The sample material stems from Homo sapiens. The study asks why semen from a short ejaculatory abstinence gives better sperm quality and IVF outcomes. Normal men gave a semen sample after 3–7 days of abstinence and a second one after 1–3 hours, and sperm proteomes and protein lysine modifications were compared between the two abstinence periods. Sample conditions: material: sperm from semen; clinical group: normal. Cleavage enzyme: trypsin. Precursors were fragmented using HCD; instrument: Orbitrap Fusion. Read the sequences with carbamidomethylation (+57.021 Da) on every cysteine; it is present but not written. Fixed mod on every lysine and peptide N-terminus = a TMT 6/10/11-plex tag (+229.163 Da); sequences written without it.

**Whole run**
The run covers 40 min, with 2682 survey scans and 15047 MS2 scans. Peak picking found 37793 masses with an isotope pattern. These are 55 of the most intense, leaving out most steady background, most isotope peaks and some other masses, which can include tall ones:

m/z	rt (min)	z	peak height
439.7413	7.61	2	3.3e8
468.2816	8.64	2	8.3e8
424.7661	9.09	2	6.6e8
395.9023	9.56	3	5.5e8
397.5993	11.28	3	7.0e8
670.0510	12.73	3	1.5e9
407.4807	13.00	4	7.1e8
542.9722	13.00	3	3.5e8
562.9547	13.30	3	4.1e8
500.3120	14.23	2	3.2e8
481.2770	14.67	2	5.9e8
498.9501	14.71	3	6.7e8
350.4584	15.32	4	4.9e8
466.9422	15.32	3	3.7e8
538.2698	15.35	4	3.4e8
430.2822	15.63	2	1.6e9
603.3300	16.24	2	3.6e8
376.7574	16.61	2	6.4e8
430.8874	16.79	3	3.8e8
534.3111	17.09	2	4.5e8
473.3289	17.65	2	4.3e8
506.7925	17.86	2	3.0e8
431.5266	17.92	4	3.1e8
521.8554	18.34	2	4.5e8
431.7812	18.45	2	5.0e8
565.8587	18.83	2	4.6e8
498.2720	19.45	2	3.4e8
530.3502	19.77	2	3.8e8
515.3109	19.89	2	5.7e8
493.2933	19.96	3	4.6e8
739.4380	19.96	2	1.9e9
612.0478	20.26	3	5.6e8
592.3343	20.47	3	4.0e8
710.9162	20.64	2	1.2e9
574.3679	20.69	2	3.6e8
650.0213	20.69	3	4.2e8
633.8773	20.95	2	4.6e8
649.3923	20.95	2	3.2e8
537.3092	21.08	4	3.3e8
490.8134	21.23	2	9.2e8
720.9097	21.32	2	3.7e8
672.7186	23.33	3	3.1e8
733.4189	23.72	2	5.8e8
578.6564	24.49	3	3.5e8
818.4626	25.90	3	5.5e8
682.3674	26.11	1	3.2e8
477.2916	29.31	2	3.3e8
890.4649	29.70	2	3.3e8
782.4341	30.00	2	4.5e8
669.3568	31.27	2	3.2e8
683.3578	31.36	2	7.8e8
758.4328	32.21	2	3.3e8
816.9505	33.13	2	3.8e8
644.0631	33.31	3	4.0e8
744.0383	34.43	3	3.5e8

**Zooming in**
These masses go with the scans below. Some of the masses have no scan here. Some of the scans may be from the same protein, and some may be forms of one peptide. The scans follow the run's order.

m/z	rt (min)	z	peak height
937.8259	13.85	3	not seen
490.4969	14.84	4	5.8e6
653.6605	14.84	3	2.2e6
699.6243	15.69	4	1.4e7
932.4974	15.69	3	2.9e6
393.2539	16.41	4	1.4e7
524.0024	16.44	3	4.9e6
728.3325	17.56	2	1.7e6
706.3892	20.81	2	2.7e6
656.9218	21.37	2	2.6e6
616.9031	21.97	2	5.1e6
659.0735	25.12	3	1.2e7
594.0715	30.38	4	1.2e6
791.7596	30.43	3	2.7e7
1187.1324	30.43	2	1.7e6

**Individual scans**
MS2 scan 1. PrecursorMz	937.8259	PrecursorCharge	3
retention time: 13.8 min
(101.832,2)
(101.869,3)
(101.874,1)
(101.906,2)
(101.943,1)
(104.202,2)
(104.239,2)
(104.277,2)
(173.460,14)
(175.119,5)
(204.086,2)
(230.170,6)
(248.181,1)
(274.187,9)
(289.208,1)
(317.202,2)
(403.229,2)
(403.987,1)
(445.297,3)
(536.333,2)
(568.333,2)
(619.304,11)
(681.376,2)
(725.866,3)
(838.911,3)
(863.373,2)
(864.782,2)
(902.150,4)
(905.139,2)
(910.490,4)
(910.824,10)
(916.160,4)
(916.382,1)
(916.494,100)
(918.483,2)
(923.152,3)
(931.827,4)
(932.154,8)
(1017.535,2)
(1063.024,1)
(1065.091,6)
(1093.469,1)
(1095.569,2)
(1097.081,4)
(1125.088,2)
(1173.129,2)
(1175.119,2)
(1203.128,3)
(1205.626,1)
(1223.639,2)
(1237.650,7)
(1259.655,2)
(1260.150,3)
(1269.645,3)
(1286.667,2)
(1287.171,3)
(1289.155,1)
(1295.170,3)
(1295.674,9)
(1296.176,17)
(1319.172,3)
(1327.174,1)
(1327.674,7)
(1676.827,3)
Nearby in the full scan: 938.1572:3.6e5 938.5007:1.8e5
Top hit: SM(+15.99)VNTKPEKTEEDSEEVR, probability 99%
Peak labels:
ion	m/z
y1	175.119
cleaved tag	230.170
y2	274.187
a1	289.208
b1	317.202
y3	403.229
b6 2+	568.333
y5	619.304
b8 2+	681.376
y10 2+	725.866
y12 2+	838.911
y7	863.373
prec-CH4SO 3+	916.494
prec-H2O 3+	931.827
prec-NH3 3+	932.154
y13 2+	1017.535
y9	1093.469
b13 2+	1097.081
y15 2+	1125.088
b16 2+	1269.645
b17 2+	1319.172
y12	1676.827

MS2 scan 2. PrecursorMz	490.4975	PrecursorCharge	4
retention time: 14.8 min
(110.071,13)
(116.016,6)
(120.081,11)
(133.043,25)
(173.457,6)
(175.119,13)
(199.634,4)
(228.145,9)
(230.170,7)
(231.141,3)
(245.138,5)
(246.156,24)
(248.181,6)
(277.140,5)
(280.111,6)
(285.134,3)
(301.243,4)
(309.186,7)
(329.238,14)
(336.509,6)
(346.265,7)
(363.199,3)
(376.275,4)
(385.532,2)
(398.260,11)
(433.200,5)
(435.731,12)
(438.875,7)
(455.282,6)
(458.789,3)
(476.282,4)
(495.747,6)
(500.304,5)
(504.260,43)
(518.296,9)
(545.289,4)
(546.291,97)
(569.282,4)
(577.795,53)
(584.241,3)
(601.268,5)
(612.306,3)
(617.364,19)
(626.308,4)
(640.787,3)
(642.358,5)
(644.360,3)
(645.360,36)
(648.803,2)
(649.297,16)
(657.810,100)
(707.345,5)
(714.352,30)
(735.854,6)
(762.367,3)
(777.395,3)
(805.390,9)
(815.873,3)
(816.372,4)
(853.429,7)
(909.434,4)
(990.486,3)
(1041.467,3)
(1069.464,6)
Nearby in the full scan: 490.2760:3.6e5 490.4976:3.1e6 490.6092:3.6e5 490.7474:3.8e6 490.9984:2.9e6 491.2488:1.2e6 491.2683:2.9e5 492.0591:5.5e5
Top hit: VCGVCFHRPQNEAR, probability 99%
Peak labels:
ion	m/z
imm H	110.071
imm F	120.081
imm C(cam)	133.043
y1	175.119
y2-H2O	228.145
cleaved tag	230.170
y2	246.156
int(FH)	285.134
a1	301.243
b1	329.238
y8 3+	336.509
y9 3+	385.532
y7 2+	435.731
y10 3+	438.875
y8-NH3 2+	495.747
y8 2+	504.260
a3	518.296
b3	546.291
y9-NH3 2+	569.282
y9 2+	577.795
int(CFHR)	601.268
a4	617.364
b4	645.360
y10-H2O 2+	648.803
y10-NH3 2+	649.297
y10 2+	657.810
y11 2+	707.345
y6	714.352
a5	777.395
b5	805.390
y13 2+	815.873
y13 2+ 13C	816.372
y7-NH3	853.429
y8-NH3	990.486

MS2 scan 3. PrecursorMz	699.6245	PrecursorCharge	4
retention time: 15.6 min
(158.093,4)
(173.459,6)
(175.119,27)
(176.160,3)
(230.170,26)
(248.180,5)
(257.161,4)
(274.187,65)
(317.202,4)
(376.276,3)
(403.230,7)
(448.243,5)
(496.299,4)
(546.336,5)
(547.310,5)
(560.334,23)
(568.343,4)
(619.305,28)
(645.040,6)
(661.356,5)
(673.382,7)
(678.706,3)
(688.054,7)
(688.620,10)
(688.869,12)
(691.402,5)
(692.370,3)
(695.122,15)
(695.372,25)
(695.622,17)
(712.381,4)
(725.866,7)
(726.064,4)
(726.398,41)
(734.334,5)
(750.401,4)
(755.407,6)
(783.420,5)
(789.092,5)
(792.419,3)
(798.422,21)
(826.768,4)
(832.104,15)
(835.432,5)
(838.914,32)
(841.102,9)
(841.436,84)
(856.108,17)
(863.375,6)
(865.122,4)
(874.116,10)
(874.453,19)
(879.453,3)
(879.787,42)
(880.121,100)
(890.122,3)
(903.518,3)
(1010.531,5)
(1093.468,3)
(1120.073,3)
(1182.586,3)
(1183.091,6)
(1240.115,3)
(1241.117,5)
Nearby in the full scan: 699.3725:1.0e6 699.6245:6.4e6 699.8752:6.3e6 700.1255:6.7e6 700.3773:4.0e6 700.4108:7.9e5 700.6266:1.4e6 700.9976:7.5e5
Relative to scan 1, the neutral mass is about 15.99 Da lighter. Recurring here: that scan's y1, y2, y3, y5, y7, y9, y10 2+ and y12 2+. Moved by the same mass, divided by the ion's charge: that scan's b6 2+ to 560.334, b8 2+ to 673.382.
Top hit: SMVNTKPEKTEEDSEEVR, probability 99%
Peak labels:
ion	m/z
y1-NH3	158.093
y1	175.119
cleaved tag	230.170
y2-NH3	257.161
y2	274.187
b1	317.202
y3	403.230
b2	448.243
b3	547.310
b6 2+	560.334
b9 3+	568.343
y5	619.305
b11 3+	645.040
b4	661.356
b8 2+	673.382
b12 3+	688.054
prec-H2O 4+	695.122
prec-NH3 4+	695.372
prec-NH3 4+ 13C	695.622
y14 3+	712.381
y10 2+	725.866
b13 3+	726.398
y6	734.334
y15 3+	750.401
b14 3+	755.407
y16 3+	783.420
b15 3+	798.422
y12 2+	838.914
b16 3+	841.436
y7	863.375
b17 3+	874.453
y9	1093.468

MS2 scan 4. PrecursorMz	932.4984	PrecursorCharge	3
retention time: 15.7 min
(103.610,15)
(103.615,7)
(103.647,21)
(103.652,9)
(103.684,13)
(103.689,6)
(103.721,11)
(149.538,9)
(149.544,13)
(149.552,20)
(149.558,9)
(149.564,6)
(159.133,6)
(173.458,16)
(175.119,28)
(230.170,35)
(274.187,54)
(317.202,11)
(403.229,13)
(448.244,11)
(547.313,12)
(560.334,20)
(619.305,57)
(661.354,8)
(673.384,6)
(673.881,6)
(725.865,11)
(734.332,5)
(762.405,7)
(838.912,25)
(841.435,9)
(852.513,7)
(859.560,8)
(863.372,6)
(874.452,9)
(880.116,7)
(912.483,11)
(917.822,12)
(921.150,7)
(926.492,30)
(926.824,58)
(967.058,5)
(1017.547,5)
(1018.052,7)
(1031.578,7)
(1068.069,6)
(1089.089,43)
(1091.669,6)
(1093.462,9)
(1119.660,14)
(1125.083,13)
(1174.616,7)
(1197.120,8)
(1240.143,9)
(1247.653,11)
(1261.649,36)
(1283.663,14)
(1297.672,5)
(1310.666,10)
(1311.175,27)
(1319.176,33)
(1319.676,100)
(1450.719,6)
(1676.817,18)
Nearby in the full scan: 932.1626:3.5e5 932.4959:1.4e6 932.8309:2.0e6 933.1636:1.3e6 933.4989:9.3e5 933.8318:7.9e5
The same neutral mass as scan 3, at another charge and at about the same time. Shared peaks include scan 3's y2, y3, y5, y6, y7, y9, y10 2+ and y12 2+.
Top hit: SMVNTKPEKTEEDSEEVR, probability 99%
Peak labels:
ion	m/z
y1	175.119
cleaved tag	230.170
y2	274.187
b1	317.202
y3	403.229
b2	448.244
b3	547.313
b6 2+	560.334
y5	619.305
b4	661.354
b8 2+	673.384
b8 2+ 13C	673.881
y10 2+	725.865
y6	734.332
b5	762.405
y12 2+	838.912
y7	863.372
prec-H2O 3+	926.492
prec-NH3 3+	926.824
b11 2+	967.058
y13 2+	1017.547
y13 2+ 13C	1018.052
b12 2+	1031.578
y14 2+	1068.069
b13 2+	1089.089
a6	1091.669
y9	1093.462
b6	1119.660
y15 2+	1125.083
y16 2+	1174.616
b15 2+	1197.120
y17 2+	1240.143
b16 2+	1261.649
b17 2+	1311.175
y10	1450.719
y12	1676.817

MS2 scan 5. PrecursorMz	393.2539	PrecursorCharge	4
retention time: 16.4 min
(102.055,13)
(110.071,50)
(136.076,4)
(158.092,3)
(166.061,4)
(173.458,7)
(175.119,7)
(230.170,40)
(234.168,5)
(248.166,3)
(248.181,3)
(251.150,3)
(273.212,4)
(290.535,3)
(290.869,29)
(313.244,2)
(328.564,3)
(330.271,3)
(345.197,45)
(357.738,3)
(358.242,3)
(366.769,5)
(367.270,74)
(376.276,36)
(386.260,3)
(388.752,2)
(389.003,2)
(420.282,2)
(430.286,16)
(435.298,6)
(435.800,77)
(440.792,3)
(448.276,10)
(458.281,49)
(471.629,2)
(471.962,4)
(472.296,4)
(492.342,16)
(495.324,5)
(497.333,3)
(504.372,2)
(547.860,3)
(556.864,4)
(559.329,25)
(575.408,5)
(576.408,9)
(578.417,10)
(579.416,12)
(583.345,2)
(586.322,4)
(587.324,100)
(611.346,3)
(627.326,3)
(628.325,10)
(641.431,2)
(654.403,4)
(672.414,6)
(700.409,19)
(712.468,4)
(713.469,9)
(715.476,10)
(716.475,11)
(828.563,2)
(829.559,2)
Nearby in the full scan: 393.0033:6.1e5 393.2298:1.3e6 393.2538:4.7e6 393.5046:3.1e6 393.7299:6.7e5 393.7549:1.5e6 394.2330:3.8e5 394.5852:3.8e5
Top hit: DLEIHKK, probability 99%
Peak labels:
ion	m/z
imm E	102.055
imm H	110.071
cleaved tag	230.170
int(IH)	251.150
y3 3+	290.869
y4 3+	328.564
b1	345.197
y2 2+	367.270
y1	376.276
prec-H2O 4+	388.752
prec-H2O 4+ 13C	389.003
a2	430.286
y3 2+	435.800
b2	458.281
y4 2+	492.342
int(HK)	495.324
y5-H2O 2+	547.860
y5 2+	556.864
a3	559.329
b3	587.324
a4	672.414
b4	700.409

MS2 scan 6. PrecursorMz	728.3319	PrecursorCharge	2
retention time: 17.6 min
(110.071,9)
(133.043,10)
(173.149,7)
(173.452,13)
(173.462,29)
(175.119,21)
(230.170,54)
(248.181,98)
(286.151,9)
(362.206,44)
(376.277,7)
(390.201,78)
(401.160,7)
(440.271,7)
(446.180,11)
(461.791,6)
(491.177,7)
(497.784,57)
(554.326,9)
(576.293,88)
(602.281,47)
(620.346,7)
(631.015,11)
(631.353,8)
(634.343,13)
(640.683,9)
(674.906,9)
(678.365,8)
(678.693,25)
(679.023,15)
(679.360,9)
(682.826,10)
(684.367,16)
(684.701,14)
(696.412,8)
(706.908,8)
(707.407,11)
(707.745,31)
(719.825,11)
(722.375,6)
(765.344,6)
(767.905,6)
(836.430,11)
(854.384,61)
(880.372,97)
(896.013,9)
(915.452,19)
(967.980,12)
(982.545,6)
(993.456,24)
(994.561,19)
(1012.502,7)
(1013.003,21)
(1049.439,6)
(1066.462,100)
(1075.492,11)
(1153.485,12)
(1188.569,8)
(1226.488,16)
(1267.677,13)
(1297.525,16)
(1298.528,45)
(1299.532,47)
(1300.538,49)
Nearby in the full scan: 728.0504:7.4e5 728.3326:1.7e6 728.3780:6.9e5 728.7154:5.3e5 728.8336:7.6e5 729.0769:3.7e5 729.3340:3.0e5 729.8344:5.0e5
Top hit: CPDYDLCQR, probability 99%
Peak labels:
ion	m/z
imm C(cam)	133.043
y1	175.119
cleaved tag	230.170
y2-NH3	286.151
a1	362.206
b1	390.201
y3-NH3	446.180
int(PDYD)	491.177
y4	576.293
b3	602.281
prec-NH3 2+	719.825
b4	765.344
y6	854.384
b5	880.372
b6	993.456
y8-NH3	1049.439
y8	1066.462
b7	1153.485

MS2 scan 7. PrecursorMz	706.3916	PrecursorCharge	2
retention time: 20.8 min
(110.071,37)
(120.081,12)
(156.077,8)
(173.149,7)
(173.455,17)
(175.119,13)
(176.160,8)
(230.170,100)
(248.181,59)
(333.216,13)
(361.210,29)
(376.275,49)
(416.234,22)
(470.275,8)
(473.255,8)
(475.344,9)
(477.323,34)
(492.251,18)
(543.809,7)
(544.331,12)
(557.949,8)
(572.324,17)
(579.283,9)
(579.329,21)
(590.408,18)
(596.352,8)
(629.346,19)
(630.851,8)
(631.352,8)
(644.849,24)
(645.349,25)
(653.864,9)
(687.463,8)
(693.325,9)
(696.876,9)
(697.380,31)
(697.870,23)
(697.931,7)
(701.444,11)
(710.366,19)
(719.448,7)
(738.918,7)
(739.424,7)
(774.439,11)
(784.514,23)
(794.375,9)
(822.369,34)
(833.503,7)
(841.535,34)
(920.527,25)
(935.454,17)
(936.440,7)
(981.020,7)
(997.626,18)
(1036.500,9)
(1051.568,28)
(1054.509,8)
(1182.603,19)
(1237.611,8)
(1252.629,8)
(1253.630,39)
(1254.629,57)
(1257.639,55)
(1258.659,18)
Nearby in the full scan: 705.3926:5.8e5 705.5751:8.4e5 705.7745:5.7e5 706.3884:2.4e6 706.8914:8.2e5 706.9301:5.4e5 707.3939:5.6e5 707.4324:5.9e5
Top hit: MMSNEITK, probability 99%
Peak labels:
ion	m/z
cleaved tag	230.170
a1	333.216
b1	361.210
y1	376.275
y2	477.323
b2	492.251
b3	579.283
y3	590.408
b4	693.325
prec-H2O 2+	697.380
prec-NH3 2+	697.870
y4-H2O	701.444
y4	719.448
a5	794.375
b5	822.369
y6	920.527
b6	935.454
b7	1036.500
y7	1051.568
Another precursor seems to contribute: ADGVGPPLTK, charge 2, m/z 706.93; its peaks: b2 416.234, b3 473.255, b4 572.324, b5 629.346, y4 687.463, y5 784.514, y6 841.535, y8 997.626

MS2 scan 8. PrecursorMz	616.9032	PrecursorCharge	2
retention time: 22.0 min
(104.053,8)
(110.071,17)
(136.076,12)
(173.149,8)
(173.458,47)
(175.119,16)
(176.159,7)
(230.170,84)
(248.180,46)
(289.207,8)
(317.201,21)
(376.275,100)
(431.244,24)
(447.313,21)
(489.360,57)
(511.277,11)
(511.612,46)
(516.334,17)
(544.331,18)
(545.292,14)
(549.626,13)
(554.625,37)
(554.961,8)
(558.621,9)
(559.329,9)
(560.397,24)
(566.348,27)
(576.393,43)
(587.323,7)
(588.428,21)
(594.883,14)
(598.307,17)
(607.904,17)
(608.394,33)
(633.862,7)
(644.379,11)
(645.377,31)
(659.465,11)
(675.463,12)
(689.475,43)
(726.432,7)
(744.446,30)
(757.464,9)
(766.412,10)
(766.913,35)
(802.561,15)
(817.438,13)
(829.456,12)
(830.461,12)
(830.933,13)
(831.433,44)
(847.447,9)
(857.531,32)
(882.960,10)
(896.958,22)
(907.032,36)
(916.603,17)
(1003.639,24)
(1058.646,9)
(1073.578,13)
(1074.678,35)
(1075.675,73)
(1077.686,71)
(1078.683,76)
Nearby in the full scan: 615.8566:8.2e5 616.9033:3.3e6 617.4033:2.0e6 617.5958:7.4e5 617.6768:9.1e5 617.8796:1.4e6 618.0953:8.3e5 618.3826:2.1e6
Top hit: SNLTVLK, probability 99%
Peak labels:
ion	m/z
cleaved tag	230.170
a1	289.207
b1	317.201
y1	376.275
b2	431.244
y2	489.360
a3	516.334
b3	544.331
y3	588.428
prec-NH3 2+	608.394
b4	645.377
y4	689.475
b5-H2O	726.432
b5	744.446
y5	802.561
b6	857.531
y6	916.603

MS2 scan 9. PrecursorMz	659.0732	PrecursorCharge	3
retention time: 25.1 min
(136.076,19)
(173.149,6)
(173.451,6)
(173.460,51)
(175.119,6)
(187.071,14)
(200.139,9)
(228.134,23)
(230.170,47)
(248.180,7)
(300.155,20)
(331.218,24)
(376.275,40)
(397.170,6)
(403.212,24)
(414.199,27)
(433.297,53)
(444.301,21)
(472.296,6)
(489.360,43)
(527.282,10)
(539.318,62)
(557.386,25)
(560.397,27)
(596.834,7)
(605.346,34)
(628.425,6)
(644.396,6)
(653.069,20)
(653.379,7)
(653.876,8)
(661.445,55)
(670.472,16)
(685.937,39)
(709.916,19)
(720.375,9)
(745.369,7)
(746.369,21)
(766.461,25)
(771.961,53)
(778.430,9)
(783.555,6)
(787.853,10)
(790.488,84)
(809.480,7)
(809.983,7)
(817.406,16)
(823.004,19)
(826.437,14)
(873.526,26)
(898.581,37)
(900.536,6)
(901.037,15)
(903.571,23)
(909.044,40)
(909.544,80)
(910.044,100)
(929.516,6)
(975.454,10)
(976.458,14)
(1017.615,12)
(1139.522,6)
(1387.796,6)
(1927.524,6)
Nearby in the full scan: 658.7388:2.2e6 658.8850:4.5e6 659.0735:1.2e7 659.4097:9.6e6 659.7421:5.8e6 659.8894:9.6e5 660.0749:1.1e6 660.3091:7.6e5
Top hit: TIIILDKDGDGK, probability 99%
Peak labels:
ion	m/z
cleaved tag	230.170
b1	331.218
y1	376.275
y2	433.297
b2	444.301
y6 2+	539.318
b3	557.386
y7 2+	596.834
y4	605.346
b7 2+	628.425
prec-H2O 3+	653.069
y8 2+	653.379
y8 2+ 13C	653.876
b4	670.472
b8 2+	685.937
y9 2+	709.916
y5	720.375
y10 2+	766.461
b10 2+	771.961
b5	783.555
y11 2+	823.004
b6	898.581

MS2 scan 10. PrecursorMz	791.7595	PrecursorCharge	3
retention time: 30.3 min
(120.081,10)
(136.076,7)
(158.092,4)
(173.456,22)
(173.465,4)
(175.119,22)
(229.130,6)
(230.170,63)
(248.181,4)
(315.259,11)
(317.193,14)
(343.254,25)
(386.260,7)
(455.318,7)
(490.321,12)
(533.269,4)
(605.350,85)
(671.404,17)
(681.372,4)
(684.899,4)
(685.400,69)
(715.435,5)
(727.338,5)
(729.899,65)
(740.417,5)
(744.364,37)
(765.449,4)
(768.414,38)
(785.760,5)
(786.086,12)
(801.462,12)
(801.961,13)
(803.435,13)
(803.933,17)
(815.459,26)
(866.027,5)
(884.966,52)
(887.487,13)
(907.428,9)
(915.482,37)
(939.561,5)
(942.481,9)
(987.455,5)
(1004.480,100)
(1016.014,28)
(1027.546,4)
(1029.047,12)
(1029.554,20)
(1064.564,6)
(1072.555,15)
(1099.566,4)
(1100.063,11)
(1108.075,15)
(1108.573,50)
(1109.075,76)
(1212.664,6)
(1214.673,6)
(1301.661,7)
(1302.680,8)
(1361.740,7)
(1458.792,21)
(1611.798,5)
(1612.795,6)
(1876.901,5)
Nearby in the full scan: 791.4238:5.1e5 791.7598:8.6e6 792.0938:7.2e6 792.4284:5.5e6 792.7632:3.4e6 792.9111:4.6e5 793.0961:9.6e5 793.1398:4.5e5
Top hit: LFDYFPKPYPNSEAAR, probability 99%
Peak labels:
ion	m/z
imm F	120.081
imm Y	136.076
y1-NH3	158.092
y1	175.119
y2-NH3	229.130
cleaved tag	230.170
a1	315.259
y3	317.193
b1	343.254
int(PK)	455.318
b2	490.321
y5	533.269
b3	605.350
y10 2+	681.372
b7 2+	685.400
int(PKPY)	715.435
y7-NH3	727.338
y11 2+	729.899
a4	740.417
y7	744.364
int(YFPK)	765.449
b4	768.414
prec-H2O 3+	785.760
prec-NH3 3+	786.086
y12 2+	803.435
y12 2+ 13C	803.933
b9 2+	815.459
y13 2+	884.966
a5	887.487
y8	907.428
b5	915.482
y14 2+	942.481
y9-NH3	987.455
y9	1004.480
y15 2+	1016.014
b13 2+	1029.047
b13 2+ 13C	1029.554
b14 2+	1064.564
y10	1361.740
y11	1458.792

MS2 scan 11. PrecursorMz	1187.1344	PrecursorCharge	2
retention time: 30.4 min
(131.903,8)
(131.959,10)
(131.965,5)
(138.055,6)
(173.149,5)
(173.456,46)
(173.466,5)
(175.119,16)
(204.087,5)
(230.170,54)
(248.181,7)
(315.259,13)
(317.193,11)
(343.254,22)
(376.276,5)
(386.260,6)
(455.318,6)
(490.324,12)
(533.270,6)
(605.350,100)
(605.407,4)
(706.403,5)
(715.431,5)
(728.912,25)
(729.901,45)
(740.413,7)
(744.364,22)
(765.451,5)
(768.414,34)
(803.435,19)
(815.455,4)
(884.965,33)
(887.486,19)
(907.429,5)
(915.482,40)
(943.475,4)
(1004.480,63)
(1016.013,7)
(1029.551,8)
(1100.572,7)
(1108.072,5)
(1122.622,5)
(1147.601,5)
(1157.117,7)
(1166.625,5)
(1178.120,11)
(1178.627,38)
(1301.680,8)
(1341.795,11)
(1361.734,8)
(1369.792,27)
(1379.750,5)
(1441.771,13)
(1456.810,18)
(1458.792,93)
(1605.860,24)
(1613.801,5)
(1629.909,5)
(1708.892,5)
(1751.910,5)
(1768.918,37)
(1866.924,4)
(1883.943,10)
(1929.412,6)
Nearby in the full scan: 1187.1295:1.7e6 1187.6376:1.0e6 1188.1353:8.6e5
The same neutral mass as scan 10, in a different charge state and at about the same time. Shared peaks include that scan's y8, y9, y10, y11, y11 2+, y12 2+, y13 2+ and y15 2+.
Top hit: LFDYFPKPYPNSEAAR, probability 99%
Peak labels:
ion	m/z
y1	175.119
cleaved tag	230.170
a1	315.259
y3	317.193
b1	343.254
int(PK)	455.318
b2	490.324
y5	533.270
b3	605.350
int(PKPY)	715.431
y11 2+	729.901
y7	744.364
int(YFPK)	765.451
b4	768.414
y12 2+	803.435
b9 2+	815.455
y13 2+	884.965
a5	887.486
y8	907.429
b5	915.482
y9	1004.480
y15 2+	1016.013
prec-NH3 2+	1178.627
a7	1341.795
y10	1361.734
b7	1369.792
y11-NH3	1441.771
y11	1458.792
y12	1605.860
b9	1629.909
y13-NH3	1751.910
y13	1768.918
y14-NH3	1866.924
y14	1883.943

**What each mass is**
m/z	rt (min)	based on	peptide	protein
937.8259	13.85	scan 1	SM(+15.99)VNTKPEKTEEDSEEVR	CDC37
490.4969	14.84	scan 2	VCGVCFHRPQNEAR	SPATA31D3 (or a close relative)
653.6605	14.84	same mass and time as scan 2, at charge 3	VCGVCFHRPQNEAR	SPATA31D3 (or a close relative)
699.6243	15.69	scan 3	SMVNTKPEKTEEDSEEVR	CDC37
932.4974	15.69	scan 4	SMVNTKPEKTEEDSEEVR	CDC37
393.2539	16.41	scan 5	DLEIHKK	PPP3R2
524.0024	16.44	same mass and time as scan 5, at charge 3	DLEIHKK	PPP3R2
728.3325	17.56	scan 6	CPDYDLCQR	AK9
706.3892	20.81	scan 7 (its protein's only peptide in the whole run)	MMSNEITK	DNAH12 (rests on one peptide)
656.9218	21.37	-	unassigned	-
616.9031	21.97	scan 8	SNLTVLK	SPATA31D3 (or a close relative)
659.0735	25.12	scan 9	TIIILDKDGDGK	PPP3R2
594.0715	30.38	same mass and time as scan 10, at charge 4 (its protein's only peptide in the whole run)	LFDYFPKPYPNSEAAR	CYC1 (rests on one peptide)
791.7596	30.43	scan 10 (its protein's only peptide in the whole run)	LFDYFPKPYPNSEAAR	CYC1 (rests on one peptide)
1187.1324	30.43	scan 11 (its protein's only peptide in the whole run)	LFDYFPKPYPNSEAAR	CYC1 (rests on one peptide)

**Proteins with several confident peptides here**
- Scans 2 and 8: 2 peptides of Spermatogenesis-associated protein 31D3 (SPATA31D3, P0C874). These scans cover residues 313-319 and 598-611 of its 917 residues. Each could also come from a close relative.
- Scans 5 and 9: 2 peptides of Calcineurin subunit B type 2 (PPP3R2, Q96LZ3). These scans cover residues 136-147 and 159-165 of its 170 residues.